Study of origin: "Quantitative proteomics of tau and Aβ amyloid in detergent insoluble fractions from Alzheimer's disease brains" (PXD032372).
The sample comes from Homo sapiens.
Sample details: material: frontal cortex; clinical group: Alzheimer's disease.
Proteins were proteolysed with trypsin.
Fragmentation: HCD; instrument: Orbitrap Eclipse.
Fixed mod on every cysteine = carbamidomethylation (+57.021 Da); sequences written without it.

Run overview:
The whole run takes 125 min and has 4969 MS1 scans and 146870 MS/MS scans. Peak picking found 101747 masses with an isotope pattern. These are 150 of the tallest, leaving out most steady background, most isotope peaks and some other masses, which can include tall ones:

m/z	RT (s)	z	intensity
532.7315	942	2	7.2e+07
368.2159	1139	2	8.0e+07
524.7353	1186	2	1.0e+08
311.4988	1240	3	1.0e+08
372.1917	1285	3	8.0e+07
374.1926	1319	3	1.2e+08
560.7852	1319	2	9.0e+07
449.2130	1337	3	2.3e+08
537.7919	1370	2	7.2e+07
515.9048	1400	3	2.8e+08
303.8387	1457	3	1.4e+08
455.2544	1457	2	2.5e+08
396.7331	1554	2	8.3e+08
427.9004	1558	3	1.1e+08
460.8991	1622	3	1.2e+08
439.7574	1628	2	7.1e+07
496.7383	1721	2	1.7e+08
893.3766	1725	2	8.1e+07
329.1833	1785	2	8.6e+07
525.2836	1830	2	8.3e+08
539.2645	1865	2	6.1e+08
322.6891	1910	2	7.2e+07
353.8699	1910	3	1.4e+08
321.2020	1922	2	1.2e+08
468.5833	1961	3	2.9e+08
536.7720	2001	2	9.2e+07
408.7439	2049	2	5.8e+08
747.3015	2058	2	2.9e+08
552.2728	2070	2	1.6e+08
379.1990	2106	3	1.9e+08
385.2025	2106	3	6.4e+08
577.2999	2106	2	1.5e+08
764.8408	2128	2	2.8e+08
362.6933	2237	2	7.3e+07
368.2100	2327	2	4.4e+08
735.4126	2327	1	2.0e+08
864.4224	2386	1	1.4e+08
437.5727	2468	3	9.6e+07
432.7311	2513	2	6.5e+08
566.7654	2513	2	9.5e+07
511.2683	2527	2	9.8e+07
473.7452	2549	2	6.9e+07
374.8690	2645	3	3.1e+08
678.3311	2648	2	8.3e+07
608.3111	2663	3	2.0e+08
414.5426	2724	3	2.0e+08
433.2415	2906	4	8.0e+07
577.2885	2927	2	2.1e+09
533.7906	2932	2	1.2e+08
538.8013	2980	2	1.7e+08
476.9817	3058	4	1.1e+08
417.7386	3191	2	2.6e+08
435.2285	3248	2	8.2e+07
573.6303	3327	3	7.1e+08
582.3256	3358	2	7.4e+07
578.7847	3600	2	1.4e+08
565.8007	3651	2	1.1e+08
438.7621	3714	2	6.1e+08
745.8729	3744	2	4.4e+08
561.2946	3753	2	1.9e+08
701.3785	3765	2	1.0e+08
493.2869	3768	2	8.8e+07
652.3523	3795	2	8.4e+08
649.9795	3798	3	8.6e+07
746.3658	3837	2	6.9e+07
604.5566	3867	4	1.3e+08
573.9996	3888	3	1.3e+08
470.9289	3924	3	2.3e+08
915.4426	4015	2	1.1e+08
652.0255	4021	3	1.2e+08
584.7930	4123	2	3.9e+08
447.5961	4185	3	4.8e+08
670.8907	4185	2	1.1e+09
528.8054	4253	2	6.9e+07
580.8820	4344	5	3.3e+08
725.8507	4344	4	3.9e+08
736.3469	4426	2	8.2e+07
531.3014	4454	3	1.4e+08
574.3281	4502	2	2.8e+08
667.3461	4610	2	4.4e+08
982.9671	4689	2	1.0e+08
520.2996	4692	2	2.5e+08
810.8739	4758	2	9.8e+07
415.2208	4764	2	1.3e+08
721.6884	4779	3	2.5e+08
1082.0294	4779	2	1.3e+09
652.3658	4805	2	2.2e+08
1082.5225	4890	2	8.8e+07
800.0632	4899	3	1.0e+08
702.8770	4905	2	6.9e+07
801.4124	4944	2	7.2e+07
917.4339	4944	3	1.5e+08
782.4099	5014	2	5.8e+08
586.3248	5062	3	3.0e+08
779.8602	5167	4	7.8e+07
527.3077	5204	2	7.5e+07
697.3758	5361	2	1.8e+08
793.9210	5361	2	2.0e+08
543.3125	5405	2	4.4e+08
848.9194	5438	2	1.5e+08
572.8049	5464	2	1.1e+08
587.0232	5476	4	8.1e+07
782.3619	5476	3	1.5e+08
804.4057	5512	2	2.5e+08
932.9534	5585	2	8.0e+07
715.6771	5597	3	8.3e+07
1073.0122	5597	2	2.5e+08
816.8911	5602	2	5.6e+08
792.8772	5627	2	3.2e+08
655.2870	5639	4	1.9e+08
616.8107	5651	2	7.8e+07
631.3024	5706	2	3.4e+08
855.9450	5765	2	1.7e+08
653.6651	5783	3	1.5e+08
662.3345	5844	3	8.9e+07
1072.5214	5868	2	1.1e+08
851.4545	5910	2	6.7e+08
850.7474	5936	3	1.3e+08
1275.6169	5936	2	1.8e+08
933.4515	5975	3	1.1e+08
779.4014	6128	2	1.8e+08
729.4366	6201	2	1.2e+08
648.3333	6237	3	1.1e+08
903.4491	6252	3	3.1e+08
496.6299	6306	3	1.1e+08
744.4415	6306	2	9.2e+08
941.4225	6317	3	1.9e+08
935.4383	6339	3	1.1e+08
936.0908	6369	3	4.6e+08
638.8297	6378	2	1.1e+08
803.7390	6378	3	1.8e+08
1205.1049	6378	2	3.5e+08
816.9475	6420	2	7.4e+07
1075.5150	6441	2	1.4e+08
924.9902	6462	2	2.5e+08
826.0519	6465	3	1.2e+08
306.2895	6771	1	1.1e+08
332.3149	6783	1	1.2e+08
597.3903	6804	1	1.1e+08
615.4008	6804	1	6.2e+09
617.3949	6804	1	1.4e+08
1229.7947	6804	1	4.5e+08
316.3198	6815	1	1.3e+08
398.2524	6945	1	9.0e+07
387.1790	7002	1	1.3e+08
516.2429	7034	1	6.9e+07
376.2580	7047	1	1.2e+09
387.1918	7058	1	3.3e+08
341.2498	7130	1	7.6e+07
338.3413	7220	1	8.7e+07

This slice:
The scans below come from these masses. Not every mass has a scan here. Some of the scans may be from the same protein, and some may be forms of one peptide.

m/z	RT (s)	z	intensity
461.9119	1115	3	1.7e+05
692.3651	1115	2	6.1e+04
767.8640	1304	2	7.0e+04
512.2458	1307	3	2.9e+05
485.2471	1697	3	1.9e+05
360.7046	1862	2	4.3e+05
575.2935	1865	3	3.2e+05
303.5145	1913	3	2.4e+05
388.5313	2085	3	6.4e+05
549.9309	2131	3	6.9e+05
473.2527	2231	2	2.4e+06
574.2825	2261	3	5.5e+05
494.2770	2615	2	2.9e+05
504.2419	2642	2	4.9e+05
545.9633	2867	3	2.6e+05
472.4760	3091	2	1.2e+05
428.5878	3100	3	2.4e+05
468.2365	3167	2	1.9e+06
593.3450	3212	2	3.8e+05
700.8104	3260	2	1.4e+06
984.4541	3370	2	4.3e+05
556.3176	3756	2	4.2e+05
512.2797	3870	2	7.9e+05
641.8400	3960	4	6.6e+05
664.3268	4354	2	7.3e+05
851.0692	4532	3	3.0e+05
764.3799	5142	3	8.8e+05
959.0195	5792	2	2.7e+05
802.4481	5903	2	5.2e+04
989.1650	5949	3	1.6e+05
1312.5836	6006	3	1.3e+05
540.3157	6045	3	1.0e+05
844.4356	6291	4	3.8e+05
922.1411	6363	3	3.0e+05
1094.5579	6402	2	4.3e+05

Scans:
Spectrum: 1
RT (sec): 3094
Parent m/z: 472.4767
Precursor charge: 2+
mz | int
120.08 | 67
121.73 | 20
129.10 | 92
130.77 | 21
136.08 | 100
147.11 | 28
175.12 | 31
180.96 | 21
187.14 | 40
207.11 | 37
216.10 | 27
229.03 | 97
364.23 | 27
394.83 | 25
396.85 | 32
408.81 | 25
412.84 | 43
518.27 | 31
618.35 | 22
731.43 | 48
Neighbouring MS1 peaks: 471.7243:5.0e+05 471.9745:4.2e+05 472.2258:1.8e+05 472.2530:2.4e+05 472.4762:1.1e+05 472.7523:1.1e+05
Explained peaks: nothing assigned
Proposed peptides: unassigned

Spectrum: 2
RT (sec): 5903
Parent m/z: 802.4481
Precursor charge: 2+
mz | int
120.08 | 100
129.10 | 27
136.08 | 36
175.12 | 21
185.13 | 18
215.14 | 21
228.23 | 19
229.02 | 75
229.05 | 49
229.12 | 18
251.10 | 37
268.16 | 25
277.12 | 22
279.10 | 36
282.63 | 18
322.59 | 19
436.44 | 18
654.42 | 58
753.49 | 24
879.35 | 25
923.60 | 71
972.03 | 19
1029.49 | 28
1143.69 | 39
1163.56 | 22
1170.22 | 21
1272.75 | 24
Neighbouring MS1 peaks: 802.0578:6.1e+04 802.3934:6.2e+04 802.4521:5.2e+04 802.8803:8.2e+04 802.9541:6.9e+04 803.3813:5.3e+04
Explained peaks:
- 175.12: y1
- 654.42: y6
- 753.49: y7
- 923.60: y9
- 1143.69: y11
- 185.13: b2
- 268.16: b3-CH4SO
- 136.08: imm(Y)
Proposed peptides:
1. ALM[+15.9949]EGYGLVGLPLVR (prob. 99%)
Protein: IQ motif and SEC7 domain-containing protein 3 (IQSEC3, Q9UPP2)

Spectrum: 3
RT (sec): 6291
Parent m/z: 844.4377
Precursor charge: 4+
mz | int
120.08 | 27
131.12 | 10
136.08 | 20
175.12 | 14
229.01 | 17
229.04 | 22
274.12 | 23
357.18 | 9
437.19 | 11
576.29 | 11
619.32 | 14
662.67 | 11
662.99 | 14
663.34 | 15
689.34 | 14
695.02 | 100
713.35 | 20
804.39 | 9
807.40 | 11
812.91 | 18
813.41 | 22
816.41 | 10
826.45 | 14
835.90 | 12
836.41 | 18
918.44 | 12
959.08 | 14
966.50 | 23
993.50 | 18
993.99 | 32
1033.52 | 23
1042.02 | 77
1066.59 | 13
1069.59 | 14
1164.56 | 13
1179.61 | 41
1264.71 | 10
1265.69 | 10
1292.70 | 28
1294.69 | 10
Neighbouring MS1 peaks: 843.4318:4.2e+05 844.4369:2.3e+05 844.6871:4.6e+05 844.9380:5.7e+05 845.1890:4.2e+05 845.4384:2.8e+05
Explained peaks:
- 576.29: y6
- 713.35: y7
- 357.18: y7++
- 826.45: y8
- 816.41: y15++
- 993.50: y19++
- 662.67: y19+++
- 1042.02: y20++
- 695.02: y20+++
- 619.32: b6
- 966.50: b9
- 1179.61: b12
- 1292.70: b13
- 807.40: y15-H2O++
- 1033.52: y20-NH3++
- 1264.71: a13
- 120.08: imm(F)
- 136.08: imm(Y)
Proposed peptides:
1. DVAPHVSLFVGGLPPGLSPEEYSSLLHEAGATK (prob. 90%)
Protein: Diacylglycerol kinase theta (DGKQ, P52824)

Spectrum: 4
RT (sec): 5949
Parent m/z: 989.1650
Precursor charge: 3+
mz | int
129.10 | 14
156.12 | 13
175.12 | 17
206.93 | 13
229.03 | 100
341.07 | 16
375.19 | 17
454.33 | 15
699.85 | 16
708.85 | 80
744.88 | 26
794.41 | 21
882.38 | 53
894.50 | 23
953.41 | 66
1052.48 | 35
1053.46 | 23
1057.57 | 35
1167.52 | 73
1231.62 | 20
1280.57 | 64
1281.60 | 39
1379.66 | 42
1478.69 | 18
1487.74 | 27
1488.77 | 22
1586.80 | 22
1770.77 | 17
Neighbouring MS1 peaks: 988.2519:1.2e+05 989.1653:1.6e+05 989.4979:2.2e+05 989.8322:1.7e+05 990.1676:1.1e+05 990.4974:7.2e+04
Explained peaks:
- 175.12: y1
- 375.19: y3
- 882.38: y7
- 953.41: y8
- 1052.48: y9
- 1167.52: y10
- 1280.57: y11
- 1379.66: y12
- 894.50: b9
- 1057.57: b10
- 1231.62: b12
- 708.85: b14++
- 1487.74: b15
- 1586.80: b16
- 699.85: b14-H2O++
Proposed peptides:
1. ATVVSVSHIYSSQGAVVLDVACFAEAER (prob. 90%)
Protein: Diacylglycerol kinase theta (DGKQ, P52824)

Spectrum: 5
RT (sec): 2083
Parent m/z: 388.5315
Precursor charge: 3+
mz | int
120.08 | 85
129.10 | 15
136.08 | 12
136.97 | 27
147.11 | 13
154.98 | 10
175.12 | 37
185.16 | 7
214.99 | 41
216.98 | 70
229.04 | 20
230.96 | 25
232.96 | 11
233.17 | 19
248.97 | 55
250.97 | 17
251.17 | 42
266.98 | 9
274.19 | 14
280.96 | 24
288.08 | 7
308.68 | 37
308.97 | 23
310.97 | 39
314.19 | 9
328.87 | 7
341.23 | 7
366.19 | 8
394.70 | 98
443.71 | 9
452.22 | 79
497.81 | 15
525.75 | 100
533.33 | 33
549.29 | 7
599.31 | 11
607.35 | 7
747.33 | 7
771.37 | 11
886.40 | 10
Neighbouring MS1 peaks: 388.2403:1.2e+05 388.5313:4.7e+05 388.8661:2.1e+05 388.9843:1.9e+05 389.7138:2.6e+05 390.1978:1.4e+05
Explained peaks:
- 175.12: y1
- 251.17: y4++
- 308.68: y5++
- 366.19: y6++
- 394.70: y7++
- 452.22: y8++
- 525.75: y9++
- 314.19: y2-NH3
- 771.37: y7-NH3
- 886.40: y8-NH3
- 233.17: a2
- 288.08: internal DGD
- 120.08: imm(F)
Proposed peptides:
1. IFDGDDAVRR (prob. 99%)
Protein: Diacylglycerol kinase theta (DGKQ, P52824)

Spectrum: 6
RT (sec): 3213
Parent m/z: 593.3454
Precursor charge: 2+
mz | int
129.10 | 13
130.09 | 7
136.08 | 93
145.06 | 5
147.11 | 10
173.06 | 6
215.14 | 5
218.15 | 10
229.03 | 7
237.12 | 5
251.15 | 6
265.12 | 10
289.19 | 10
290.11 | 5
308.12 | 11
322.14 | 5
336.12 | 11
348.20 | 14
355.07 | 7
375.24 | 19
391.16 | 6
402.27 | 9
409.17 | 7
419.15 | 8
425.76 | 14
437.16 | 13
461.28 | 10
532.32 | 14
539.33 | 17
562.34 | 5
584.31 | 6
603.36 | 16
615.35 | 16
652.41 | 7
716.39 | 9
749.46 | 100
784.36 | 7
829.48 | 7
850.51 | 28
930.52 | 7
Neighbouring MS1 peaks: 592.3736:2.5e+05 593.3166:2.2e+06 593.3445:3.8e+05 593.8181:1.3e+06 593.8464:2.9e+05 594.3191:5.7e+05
Explained peaks:
- 147.11: y1
- 615.35: y6
- 716.39: y7
- 829.48: y8
- 930.52: y9
- 129.10: y1-H2O
- 130.09: y1-NH3
Proposed peptides:
1. AALTLTPSAVNK (prob. 90%)
Protein: Iron-sulfur cluster assembly 1 homolog, mitochondrial (ISCA1, Q9BUE6)

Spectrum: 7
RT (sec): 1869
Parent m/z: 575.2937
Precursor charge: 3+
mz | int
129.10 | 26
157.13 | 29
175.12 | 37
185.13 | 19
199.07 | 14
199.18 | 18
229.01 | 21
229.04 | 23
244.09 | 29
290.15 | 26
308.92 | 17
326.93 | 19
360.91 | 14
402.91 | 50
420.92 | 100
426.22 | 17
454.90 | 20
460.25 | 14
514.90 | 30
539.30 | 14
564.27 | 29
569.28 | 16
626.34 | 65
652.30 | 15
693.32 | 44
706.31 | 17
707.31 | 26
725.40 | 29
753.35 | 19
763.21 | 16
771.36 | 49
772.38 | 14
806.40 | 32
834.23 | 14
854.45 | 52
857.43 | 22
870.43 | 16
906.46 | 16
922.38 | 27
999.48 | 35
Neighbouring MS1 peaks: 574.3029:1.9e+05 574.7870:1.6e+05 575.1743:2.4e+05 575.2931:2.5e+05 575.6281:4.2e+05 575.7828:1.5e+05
Explained peaks:
- 175.12: y1
- 426.22: y3
- 539.30: y4
- 626.34: y5
- 725.40: y6
- 854.45: y7
- 771.36: b7
- 870.43: b8
- 999.48: b9
- 652.30: b6-H2O
- 753.35: b7-H2O
- 569.28: p-H2O+++
Proposed peptides:
1. ERPAESTVEVSIHNR (prob. 99%)
Protein: IQ motif and SEC7 domain-containing protein 3 (IQSEC3, Q9UPP2)

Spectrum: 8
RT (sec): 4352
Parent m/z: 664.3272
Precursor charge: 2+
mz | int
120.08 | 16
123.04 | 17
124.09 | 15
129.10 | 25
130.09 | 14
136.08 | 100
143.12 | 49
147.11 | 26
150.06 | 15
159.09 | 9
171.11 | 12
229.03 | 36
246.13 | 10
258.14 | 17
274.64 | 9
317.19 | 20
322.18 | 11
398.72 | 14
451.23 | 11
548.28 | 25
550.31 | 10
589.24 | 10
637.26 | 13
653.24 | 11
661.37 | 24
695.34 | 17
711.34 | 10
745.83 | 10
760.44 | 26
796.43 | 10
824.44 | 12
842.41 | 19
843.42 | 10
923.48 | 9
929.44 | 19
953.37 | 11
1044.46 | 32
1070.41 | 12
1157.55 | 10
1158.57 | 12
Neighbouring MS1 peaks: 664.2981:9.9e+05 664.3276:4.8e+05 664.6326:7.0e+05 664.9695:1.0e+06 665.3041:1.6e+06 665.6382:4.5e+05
Explained peaks:
- 147.11: y1
- 695.34: y5
- 842.41: y6
- 929.44: y7
- 1044.46: y8
- 1157.55: y9
- 171.11: b2
- 129.10: y1-H2O
- 130.09: y1-NH3
- 258.14: y2-NH3
- 143.12: a2
- 120.08: imm(F)
- 136.08: imm(Y)
- 1158.57: y9 13C
Proposed peptides:
1. GIIDSFYQEQK (prob. 99%)
Protein: Long-chain-fatty-acid--CoA ligase ACSBG1 (ACSBG1, Q96GR2)

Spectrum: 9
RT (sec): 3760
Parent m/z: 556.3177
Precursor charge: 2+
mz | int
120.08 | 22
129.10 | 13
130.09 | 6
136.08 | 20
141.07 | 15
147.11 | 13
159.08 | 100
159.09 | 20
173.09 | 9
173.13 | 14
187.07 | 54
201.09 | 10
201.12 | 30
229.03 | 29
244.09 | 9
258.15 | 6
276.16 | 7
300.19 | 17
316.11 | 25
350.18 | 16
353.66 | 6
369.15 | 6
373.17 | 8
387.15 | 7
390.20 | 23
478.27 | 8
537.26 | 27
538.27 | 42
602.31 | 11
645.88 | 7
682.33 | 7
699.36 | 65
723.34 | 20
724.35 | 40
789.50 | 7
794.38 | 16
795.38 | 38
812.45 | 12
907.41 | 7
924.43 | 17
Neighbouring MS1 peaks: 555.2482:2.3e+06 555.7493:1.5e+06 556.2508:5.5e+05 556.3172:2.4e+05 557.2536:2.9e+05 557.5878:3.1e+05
Explained peaks:
- 602.31: y5
- 699.36: y6
- 350.18: y6++
- 812.45: y7
- 201.12: b2
- 300.19: b3
- 682.33: y6-NH3
- 173.13: a2
Proposed peptides:
1. SLVLPPACVR (prob. 90%)
Protein: Diacylglycerol kinase theta (DGKQ, P52824)

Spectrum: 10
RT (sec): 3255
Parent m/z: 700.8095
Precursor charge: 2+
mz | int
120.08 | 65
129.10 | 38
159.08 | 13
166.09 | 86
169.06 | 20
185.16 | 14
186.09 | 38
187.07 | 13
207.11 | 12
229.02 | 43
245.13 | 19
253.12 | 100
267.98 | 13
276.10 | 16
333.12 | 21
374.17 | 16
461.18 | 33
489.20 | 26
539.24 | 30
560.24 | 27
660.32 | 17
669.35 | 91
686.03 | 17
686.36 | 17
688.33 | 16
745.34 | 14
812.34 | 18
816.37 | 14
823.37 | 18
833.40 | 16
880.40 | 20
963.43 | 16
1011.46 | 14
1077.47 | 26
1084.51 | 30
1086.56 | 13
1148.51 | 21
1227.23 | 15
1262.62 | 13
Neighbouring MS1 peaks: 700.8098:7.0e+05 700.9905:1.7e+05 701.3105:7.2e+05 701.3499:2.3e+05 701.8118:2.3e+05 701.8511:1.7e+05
Explained peaks:
- 166.09: y1
- 253.12: y2
- 812.34: y7
- 186.09: b2
- 333.12: b3
- 461.18: b4
- 833.40: b7
- 1077.47: b9
- 539.24: b9++
- 1148.51: b10
- 169.06: b2-NH3
- 816.37: b7-NH3
- 1084.51: b10-CH4SO
- 159.08: internal AS
- 187.07: internal DA
- 245.13: internal PF
- 276.10: internal QM[+15.9949]
- 374.17: internal PFE
- 489.20: internal PFED
- 560.24: internal PFEDA
- 120.08: imm(F)
Proposed peptides:
1. GQM[+15.9949]QKPFEDASF (prob. 99%)
Protein: Peptidyl-prolyl cis-trans isomerase NIMA-interacting 1 (PIN1, Q13526)

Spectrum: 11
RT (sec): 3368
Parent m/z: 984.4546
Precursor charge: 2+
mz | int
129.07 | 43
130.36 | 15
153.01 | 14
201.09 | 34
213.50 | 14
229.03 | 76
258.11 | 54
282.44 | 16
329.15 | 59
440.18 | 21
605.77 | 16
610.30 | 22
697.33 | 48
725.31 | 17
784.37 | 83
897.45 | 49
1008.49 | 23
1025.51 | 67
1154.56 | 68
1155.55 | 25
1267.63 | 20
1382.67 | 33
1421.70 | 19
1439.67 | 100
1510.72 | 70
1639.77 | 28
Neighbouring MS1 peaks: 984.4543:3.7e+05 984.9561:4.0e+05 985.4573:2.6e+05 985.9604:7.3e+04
Explained peaks:
- 610.30: y6
- 697.33: y7
- 784.37: y8
- 897.45: y9
- 1025.51: y10
- 1154.56: y11
- 1267.63: y12
- 1382.67: y13
- 1439.67: y14
- 1510.72: y15
- 1639.77: y16
- 129.07: b2
- 258.11: b3
- 329.15: b4
- 1008.49: y10-NH3
- 440.18: b5-H2O
- 201.09: internal AE
Proposed peptides:
1. GAEAEAGDLEQLSSSSTSTK (prob. 99%)
Protein: IQ motif and SEC7 domain-containing protein 3 (IQSEC3, Q9UPP2)

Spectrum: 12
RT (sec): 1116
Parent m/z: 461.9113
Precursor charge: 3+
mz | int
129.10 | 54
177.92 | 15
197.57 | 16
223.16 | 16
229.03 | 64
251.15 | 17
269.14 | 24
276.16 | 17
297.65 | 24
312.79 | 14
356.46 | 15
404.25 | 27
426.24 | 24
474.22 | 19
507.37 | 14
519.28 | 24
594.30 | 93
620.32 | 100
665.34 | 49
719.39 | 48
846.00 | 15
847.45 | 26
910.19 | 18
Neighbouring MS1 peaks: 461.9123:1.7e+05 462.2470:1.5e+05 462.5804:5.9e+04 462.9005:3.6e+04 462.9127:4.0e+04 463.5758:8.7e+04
Explained peaks:
- 276.16: y2
- 404.25: y3
- 519.28: y4
- 620.32: y5
- 719.39: y6
- 847.45: y8
- 251.15: b2
- 269.14: b5++
- 594.30: b6
- 297.65: b6++
- 665.34: b7
- 129.10: y1-H2O
- 223.16: a2
Proposed peptides:
1. HLGTQGAVTDKEK (prob. 99%)
Protein: IQ motif and SEC7 domain-containing protein 3 (IQSEC3, Q9UPP2)

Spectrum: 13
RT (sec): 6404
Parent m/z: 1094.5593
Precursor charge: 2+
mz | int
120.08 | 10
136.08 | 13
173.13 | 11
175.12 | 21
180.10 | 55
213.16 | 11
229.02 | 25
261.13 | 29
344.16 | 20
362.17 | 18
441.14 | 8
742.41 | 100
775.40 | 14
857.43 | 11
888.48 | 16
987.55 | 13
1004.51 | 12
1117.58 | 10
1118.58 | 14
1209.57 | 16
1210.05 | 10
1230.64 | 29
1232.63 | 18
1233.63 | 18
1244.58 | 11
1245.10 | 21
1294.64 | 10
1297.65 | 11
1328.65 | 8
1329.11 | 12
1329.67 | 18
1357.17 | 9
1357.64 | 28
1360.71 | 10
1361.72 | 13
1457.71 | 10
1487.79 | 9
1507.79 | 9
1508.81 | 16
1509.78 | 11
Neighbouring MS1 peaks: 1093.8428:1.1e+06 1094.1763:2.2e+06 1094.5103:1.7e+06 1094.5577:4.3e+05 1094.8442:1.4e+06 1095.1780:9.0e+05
Explained peaks:
- 175.12: y1
- 775.40: y7
- 888.48: y8
- 987.55: y9
- 1230.64: y11
- 1487.79: y14
- 213.16: b2
Proposed peptides:
1. VLVCGGDGTVGWVLGALEETR (prob. 90%)
Protein: Diacylglycerol kinase theta (DGKQ, P52824)

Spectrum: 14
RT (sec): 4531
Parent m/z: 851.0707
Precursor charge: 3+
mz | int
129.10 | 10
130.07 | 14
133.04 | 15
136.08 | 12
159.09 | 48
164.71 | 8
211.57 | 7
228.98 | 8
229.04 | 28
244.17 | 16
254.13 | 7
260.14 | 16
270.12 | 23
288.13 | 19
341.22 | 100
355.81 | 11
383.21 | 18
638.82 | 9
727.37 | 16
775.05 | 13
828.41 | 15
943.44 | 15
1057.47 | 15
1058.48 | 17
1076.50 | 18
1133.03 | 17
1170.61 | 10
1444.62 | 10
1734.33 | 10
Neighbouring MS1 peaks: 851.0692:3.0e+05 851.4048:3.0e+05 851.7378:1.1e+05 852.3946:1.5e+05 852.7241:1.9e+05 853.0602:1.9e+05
Explained peaks:
- 244.17: y2
- 341.22: y3
- 727.37: y7
- 828.41: y8
- 943.44: y9
- 1057.47: y10
- 288.13: b2
- 129.10: y1-H2O
- 270.12: b2-H2O
- 383.21: b3-H2O
- 638.82: b12-H2O++
- 260.14: a2
- 159.09: imm(W)
- 1058.48: y10 13C
Proposed peptides:
1. WTILLDAHEAGSAENDTADAEPPK (prob. 90%)
Protein: Diacylglycerol kinase theta (DGKQ, P52824)

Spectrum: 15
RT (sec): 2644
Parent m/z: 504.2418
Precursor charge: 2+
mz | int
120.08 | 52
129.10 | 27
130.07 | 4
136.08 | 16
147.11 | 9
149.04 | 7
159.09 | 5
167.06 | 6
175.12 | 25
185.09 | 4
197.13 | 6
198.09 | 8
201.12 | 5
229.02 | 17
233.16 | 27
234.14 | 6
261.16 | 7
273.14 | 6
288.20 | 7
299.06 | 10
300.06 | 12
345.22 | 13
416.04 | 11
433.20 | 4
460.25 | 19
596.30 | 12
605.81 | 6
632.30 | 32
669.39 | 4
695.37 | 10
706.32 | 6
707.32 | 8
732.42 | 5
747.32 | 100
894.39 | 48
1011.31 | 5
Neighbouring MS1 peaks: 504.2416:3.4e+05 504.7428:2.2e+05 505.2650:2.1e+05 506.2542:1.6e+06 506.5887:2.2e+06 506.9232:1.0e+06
Explained peaks:
- 175.12: y1
- 345.22: y3
- 460.25: y4
- 632.30: y6
- 747.32: y7
- 894.39: y8
- 261.16: b2
- 433.20: b4
- 233.16: a2
- 120.08: imm(F)
Proposed peptides:
1. IFDGDDAVR (prob. 99%)
Protein: Diacylglycerol kinase theta (DGKQ, P52824)

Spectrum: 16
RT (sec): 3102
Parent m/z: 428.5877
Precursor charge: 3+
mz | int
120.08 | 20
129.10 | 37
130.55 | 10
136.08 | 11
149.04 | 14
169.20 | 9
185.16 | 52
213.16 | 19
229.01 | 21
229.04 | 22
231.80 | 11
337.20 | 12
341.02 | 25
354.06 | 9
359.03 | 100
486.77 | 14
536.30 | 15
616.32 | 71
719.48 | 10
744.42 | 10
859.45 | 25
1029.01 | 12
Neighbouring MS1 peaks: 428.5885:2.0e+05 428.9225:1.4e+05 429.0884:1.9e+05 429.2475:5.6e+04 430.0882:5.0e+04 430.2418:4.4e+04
Explained peaks:
- 616.32: y5
- 744.42: y6
- 859.45: y7
- 486.77: y8++
- 536.30: y9++
- 213.16: b2
- 185.16: a2
Proposed peptides:
1. VIVLDKPCLAR (prob. 99%)
Protein: IQ motif and SEC7 domain-containing protein 3 (IQSEC3, Q9UPP2)

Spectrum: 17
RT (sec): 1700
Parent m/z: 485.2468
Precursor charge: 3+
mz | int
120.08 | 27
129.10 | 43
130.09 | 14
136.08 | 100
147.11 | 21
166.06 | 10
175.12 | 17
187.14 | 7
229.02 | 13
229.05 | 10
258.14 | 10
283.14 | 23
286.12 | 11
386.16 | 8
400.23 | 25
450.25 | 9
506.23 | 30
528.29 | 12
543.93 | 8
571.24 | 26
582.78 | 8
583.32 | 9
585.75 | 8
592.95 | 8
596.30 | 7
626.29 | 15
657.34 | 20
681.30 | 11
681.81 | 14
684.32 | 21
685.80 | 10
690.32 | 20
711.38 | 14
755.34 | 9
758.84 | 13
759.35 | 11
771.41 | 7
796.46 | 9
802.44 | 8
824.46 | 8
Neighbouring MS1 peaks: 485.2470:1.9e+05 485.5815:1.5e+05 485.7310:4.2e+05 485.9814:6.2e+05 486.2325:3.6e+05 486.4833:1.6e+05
Explained peaks:
- 175.12: y1
- 400.23: y3
- 528.29: y4
- 657.34: y5
- 386.16: b3
- 571.24: b5
- 286.12: b5++
- 684.32: b6
Proposed peptides:
1. [-17.0265]-QHHGQLLEQPQR (prob. 99%)
Protein: IQ motif and SEC7 domain-containing protein 3 (IQSEC3, Q9UPP2)

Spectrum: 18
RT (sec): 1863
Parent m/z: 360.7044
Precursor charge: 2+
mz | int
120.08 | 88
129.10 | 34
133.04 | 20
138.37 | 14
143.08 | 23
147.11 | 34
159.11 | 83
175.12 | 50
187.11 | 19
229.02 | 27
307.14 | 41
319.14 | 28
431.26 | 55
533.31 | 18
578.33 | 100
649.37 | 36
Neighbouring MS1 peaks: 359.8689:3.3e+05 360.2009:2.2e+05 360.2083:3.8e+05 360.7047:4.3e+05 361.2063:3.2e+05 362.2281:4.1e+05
Explained peaks:
- 147.11: y1
- 431.26: y4
- 578.33: y5
- 649.37: y6
- 143.08: b2
- 129.10: y1-H2O
- 319.14: internal FGN
- 120.08: imm(F)
Proposed peptides:
1. AAFGNIK (prob. 98%)
Protein: Protein EFR3 homolog B (EFR3B, Q9Y2G0)

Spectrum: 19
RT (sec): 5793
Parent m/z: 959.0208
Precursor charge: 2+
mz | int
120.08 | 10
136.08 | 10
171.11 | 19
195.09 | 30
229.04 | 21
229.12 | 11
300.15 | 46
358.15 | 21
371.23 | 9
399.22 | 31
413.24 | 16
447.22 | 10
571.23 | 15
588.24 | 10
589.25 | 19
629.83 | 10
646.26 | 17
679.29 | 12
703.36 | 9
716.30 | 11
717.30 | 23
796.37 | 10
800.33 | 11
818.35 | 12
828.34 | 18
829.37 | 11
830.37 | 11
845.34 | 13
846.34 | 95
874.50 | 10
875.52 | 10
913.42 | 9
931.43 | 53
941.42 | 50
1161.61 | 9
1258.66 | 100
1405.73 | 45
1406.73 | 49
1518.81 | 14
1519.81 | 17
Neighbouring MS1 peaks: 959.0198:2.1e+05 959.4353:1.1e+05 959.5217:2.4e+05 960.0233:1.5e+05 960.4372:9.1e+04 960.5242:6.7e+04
Explained peaks:
- 874.50: y8
- 1161.61: y11
- 1258.66: y12
- 629.83: y12++
- 1405.73: y13
- 703.36: y13++
- 1518.81: y14
- 171.11: b2
- 300.15: b3
- 399.22: b4
- 371.23: a4
- 413.24: internal AEVI
- 120.08: imm(F)
- 1406.73: y13 13C
- 1519.81: y14 13C
Proposed peptides:
1. VAEVIFPTADSTAVELVR (prob. 90%)
Protein: RIMS-binding protein 2 (RIMBP2, O15034)

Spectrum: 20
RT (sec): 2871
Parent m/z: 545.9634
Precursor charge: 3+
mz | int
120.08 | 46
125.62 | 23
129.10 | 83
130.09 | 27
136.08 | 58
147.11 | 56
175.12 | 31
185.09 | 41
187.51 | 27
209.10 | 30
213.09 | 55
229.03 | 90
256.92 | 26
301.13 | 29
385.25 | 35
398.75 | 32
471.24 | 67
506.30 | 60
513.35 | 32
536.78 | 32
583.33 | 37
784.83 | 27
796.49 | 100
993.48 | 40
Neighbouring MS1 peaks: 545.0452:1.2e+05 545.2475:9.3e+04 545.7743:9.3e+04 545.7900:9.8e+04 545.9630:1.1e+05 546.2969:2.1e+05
Explained peaks:
- 175.12: y1
- 385.25: y3
- 513.35: y4
- 796.49: y6
- 398.75: y6++
- 583.33: y10++
- 209.10: b2
- 471.24: b4
- 136.08: imm(Y)
Proposed peptides:
1. HAYVPNSAPWKPIR (prob. 90%)
Protein: Protein FAM171A1 (FAM171A1, Q5VUB5)

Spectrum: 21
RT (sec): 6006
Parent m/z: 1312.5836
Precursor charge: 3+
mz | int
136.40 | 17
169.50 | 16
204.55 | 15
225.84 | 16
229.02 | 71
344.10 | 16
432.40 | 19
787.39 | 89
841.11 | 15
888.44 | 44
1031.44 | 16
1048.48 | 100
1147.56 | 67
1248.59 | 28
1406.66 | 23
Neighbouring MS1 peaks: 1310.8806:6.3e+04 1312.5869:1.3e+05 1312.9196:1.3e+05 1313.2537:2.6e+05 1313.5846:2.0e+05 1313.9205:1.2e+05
Explained peaks:
- 787.39: y7
- 888.44: y8
- 1248.59: y11
- 1406.66: y13
- 1048.48: b10
- 1147.56: b11
- 1031.44: y9-NH3
Proposed peptides:
1. APDSTAYTQLVYLDDVEQSGSECGTTVCTPEDSALR (prob. 60%)
Protein: Protein FAM171A1 (FAM171A1, Q5VUB5), if the peptide is right

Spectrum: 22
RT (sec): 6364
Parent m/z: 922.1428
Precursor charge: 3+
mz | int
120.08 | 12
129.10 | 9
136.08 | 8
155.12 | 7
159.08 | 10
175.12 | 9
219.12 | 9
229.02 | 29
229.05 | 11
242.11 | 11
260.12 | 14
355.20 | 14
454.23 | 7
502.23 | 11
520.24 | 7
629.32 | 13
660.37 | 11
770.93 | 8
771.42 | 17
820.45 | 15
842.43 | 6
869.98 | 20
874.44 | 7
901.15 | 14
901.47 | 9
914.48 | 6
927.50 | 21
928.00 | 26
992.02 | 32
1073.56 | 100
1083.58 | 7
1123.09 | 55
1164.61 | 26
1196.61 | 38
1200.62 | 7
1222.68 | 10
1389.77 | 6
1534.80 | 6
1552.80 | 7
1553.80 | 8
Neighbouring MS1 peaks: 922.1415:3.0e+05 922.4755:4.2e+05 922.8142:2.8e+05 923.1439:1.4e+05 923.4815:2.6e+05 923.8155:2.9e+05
Explained peaks:
- 175.12: y1
- 1200.62: y11
- 770.93: y14++
- 820.45: y15++
- 869.98: y16++
- 927.50: y17++
- 992.02: y18++
- 1073.56: y19++
- 1123.09: y20++
- 1196.61: y21++
- 159.08: b2
- 260.12: b3
- 520.24: b5
- 1164.61: y21-CH4SO++
- 242.11: b3-H2O
- 355.20: b4-H2O
- 502.23: b5-H2O
- 120.08: imm(F)
- 136.08: imm(Y)
- 928.00: y17++ 13C
Proposed peptides:
1. SATLM[+15.9949]VYEDVVQIVSGFQGARPQPR (prob. 99%)
Protein: Protein FAM171A1 (FAM171A1, Q5VUB5)

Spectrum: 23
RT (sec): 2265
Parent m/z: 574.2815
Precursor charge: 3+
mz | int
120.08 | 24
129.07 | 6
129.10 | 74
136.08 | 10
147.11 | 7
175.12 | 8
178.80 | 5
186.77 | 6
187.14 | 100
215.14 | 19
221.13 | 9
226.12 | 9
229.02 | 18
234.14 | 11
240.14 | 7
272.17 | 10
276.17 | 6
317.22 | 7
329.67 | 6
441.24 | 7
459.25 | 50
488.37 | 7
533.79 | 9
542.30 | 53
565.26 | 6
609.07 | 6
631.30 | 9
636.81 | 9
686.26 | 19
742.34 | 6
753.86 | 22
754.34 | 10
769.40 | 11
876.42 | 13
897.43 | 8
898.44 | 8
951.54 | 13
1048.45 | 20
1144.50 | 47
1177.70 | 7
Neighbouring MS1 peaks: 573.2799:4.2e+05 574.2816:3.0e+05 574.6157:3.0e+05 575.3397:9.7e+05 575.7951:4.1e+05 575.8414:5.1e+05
Explained peaks:
- 147.11: y1
- 234.14: y2
- 459.25: y4
- 631.30: y6
- 1144.50: y11
- 636.81: y12++
- 753.86: y14++
- 215.14: b2
- 129.10: y1-H2O
- 441.24: y4-H2O
- 221.13: y4-H2O++
- 742.34: y7-NH3
- 187.14: a2
- 129.07: internal GA
- 226.12: internal PQ
- 276.17: internal FK
- 120.08: imm(F)
Proposed peptides:
1. TLSFKPCGAQGDPQSK (prob. 90%)
Protein: IQ motif and SEC7 domain-containing protein 3 (IQSEC3, Q9UPP2)

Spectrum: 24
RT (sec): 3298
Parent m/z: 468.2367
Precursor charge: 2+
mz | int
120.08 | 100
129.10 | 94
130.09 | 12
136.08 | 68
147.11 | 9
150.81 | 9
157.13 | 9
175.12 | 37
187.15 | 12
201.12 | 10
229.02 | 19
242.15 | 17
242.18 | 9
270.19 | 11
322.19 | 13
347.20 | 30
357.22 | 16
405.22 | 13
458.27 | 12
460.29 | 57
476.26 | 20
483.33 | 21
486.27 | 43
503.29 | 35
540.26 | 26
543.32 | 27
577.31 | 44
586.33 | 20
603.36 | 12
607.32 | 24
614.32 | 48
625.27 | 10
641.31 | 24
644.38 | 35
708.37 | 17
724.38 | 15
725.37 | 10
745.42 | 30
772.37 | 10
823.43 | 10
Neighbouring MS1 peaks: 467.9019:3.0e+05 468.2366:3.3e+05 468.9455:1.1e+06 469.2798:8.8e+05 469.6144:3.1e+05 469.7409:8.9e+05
Explained peaks: nothing assigned
Proposed peptides: no peptide assigned

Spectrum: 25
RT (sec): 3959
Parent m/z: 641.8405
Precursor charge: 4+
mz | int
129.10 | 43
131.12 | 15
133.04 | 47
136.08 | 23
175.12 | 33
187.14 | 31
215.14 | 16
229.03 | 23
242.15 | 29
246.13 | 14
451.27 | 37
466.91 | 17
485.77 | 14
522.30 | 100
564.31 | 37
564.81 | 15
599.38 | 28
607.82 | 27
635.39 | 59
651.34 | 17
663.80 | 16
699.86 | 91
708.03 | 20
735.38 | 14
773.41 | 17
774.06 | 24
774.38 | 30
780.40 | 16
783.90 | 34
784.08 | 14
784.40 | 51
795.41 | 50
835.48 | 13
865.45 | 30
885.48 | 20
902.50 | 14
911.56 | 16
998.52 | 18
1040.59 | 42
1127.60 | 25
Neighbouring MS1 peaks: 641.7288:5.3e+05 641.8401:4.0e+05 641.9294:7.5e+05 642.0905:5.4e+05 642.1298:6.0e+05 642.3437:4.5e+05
Explained peaks:
- 175.12: y1
- 773.41: y6
- 451.27: y7++
- 1127.60: y9
- 564.31: y9++
- 607.82: y10++
- 651.34: y11++
- 699.86: y12++
- 466.91: y12+++
- 735.38: y13++
- 783.90: y14++
- 865.45: y15++
- 784.08: y20+++
- 215.14: b2
- 835.48: b7
- 998.52: b8
- 187.14: a2
- 242.15: internal IQ
- 136.08: imm(Y)
- 784.40: y14++ 13C
Proposed peptides:
1. LTIQEHLYPAPSSPEKEQLLDR (prob. 99%)
Protein: Protein FAM171A1 (FAM171A1, Q5VUB5)

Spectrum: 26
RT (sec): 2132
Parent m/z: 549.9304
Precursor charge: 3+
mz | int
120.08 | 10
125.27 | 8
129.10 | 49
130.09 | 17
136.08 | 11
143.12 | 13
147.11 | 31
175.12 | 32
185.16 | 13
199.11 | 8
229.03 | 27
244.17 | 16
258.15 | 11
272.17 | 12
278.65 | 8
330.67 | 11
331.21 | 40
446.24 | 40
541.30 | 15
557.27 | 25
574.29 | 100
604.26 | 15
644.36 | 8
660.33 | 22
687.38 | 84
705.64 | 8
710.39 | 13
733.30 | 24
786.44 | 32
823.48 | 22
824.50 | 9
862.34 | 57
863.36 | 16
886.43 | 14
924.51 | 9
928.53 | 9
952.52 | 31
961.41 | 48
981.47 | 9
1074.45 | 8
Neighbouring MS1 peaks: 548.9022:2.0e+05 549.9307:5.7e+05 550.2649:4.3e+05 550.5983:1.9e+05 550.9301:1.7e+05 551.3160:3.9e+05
Explained peaks:
- 175.12: y1
- 331.21: y3
- 446.24: y4
- 574.29: y5
- 687.38: y6
- 786.44: y7
- 604.26: b6
- 733.30: b7
- 862.34: b8
- 961.41: b9
- 557.27: y5-NH3
- 278.65: y5-H2O++
Proposed peptides:
1. TKGDSDEEVIQDGVR (prob. 98%)
Protein: Iron-sulfur cluster assembly 1 homolog, mitochondrial (ISCA1, Q9BUE6)

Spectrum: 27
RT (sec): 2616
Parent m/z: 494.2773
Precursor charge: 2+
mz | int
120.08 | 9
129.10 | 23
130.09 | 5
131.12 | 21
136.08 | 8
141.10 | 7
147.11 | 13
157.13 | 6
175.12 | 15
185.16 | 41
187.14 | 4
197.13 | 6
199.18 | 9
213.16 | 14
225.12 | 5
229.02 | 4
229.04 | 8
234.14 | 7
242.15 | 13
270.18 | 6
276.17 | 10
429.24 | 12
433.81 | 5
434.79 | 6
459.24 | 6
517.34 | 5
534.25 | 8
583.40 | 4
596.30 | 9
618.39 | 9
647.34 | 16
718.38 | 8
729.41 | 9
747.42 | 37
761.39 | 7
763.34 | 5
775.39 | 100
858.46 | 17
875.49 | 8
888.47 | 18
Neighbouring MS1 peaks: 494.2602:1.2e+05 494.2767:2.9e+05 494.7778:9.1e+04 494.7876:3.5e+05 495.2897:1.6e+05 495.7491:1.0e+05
Compared with scan 13, the neutral mass is about 1200.56 Da lighter. The peaks in common include scan 13's b2, y1, y7 and y8.
Explained peaks:
- 175.12: y1
- 276.17: y2
- 534.25: y4
- 647.34: y5
- 718.38: y6
- 775.39: y7
- 888.47: y8
- 213.16: b2
- 270.18: b3
- 185.16: a2
- 242.15: internal LGA
Proposed peptides:
1. VLGALEETR (prob. 99%)
Protein: Diacylglycerol kinase theta (DGKQ, P52824)

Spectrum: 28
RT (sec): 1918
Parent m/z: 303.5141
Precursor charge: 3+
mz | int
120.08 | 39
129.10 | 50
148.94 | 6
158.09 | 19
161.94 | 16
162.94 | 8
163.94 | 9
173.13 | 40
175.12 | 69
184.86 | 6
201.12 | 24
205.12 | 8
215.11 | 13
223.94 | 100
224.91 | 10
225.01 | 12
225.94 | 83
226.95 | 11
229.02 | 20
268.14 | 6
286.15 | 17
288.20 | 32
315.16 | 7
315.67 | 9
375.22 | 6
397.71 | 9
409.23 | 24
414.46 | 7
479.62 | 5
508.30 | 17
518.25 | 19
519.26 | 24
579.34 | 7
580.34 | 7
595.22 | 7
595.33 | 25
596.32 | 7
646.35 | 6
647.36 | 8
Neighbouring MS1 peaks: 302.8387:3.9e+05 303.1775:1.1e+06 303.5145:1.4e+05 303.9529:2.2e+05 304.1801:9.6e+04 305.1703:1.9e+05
Explained peaks:
- 175.12: y1
- 409.23: y3
- 205.12: y3++
- 508.30: y4
- 595.33: y5
- 201.12: b2
- 158.09: y1-NH3
- 173.13: a2
Proposed peptides:
1. TVLSVPHR (prob. 99%)
Protein: IQ motif and SEC7 domain-containing protein 3 (IQSEC3, Q9UPP2)

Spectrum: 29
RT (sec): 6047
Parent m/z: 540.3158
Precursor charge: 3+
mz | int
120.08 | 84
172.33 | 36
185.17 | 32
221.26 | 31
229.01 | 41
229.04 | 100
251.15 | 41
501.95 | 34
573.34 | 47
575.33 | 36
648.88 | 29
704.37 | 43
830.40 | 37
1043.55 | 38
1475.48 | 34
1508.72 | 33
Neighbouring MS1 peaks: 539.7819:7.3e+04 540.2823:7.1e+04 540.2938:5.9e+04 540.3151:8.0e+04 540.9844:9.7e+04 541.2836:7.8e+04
Explained peaks:
- 575.33: y4
- 704.37: y5
- 1043.55: y8
- 573.34: b10++
- 185.17: a2
Proposed peptides:
1. IVLHLPEIETWLR (prob. 90%)
Protein: A-kinase anchor protein 6 (AKAP6, Q13023)

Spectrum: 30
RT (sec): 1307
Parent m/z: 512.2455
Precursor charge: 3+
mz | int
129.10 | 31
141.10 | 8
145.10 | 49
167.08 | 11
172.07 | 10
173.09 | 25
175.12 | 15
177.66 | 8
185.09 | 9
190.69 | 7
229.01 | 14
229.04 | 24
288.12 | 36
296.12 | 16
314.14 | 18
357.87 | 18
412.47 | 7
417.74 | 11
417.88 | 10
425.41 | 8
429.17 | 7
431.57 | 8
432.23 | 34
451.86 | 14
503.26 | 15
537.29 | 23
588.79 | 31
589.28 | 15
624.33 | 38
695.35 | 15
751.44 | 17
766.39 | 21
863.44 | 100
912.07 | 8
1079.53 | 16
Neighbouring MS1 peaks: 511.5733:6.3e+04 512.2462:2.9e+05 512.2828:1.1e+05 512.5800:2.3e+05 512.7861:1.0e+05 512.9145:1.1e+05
Explained peaks:
- 175.12: y1
- 537.29: y4
- 624.33: y5
- 695.35: y6
- 766.39: y7
- 863.44: y8
- 432.23: y8++
- 1079.53: y10
- 588.79: y11++
- 173.09: b2
- 288.12: b3
- 145.10: a2
- 167.08: internal PS-H2O
- 185.09: internal PS
- 296.12: internal PSE-H2O
- 314.14: internal PSE
Proposed peptides:
1. TADAPSEPAASPHQR (prob. 99%)
Protein: Protein FAM171A1 (FAM171A1, Q5VUB5)

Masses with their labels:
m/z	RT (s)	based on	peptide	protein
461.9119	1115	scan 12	HLGTQGAVTDKEK	IQSEC3
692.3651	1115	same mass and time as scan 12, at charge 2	HLGTQGAVTDKEK	IQSEC3
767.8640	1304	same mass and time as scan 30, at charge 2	TADAPSEPAASPHQR	FAM171A1
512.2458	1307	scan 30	TADAPSEPAASPHQR	FAM171A1
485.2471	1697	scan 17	[-17.0265]-QHHGQLLEQPQR	IQSEC3
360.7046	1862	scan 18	AAFGNIK	EFR3B
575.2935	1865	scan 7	ERPAESTVEVSIHNR	IQSEC3
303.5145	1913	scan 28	TVLSVPHR	IQSEC3
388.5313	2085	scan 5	IFDGDDAVRR	DGKQ
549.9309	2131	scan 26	TKGDSDEEVIQDGVR	ISCA1
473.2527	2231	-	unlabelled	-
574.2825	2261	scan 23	TLSFKPCGAQGDPQSK	IQSEC3
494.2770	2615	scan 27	VLGALEETR	DGKQ
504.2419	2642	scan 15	IFDGDDAVR	DGKQ
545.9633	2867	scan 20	HAYVPNSAPWKPIR	FAM171A1
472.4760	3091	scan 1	unlabelled	-
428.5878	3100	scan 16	VIVLDKPCLAR	IQSEC3
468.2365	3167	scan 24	unlabelled	-
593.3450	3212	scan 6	AALTLTPSAVNK	ISCA1
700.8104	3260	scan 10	GQM[+15.9949]QKPFEDASF	PIN1
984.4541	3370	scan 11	GAEAEAGDLEQLSSSSTSTK	IQSEC3
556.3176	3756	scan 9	SLVLPPACVR	DGKQ
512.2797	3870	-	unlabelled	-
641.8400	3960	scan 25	LTIQEHLYPAPSSPEKEQLLDR	FAM171A1
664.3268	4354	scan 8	GIIDSFYQEQK	ACSBG1
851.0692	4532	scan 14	WTILLDAHEAGSAENDTADAEPPK	DGKQ
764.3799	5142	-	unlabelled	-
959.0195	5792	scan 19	VAEVIFPTADSTAVELVR	RIMBP2
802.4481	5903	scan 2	ALM[+15.9949]EGYGLVGLPLVR	IQSEC3
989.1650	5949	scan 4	ATVVSVSHIYSSQGAVVLDVACFAEAER	DGKQ
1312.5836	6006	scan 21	APDSTAYTQLVYLDDVEQSGSECGTTVCTPEDSALR (uncertain)	FAM171A1, if the peptide is right
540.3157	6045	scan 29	IVLHLPEIETWLR	AKAP6
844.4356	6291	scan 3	DVAPHVSLFVGGLPPGLSPEEYSSLLHEAGATK	DGKQ
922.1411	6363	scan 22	SATLM[+15.9949]VYEDVVQIVSGFQGARPQPR	FAM171A1
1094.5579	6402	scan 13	VLVCGGDGTVGWVLGALEETR	DGKQ

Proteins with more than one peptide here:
- Scans 2, 7, 11, 12, 16, 17, 23 and 28: 8 peptides of IQ motif and SEC7 domain-containing protein 3 (IQSEC3, Q9UPP2). These scans cover residues 115-126, 141-153, 369-383, 586-605, 861-868, 1001-1016, 1030-1044 and 1099-1109 of its 1182 residues.
- Scans 3, 4, 5, 9, 13, 14, 15 and 27: 8 peptides of Diacylglycerol kinase theta (DGKQ, P52824). These scans cover residues 241-250, 302-311, 494-554, 641-661 and 715-738 of its 942 residues.
- Scans 6 and 26: 2 peptides of Iron-sulfur cluster assembly 1 homolog, mitochondrial (ISCA1, Q9BUE6). These scans cover residues 23-34 and 69-83 of its 129 residues.
- Scans 20, 22, 25 and 30: 4 peptides of Protein FAM171A1 (FAM171A1, Q5VUB5). These scans cover residues 93-106, 122-146, 513-534 and 839-853 of its 890 residues. Scan 21 may belong here too.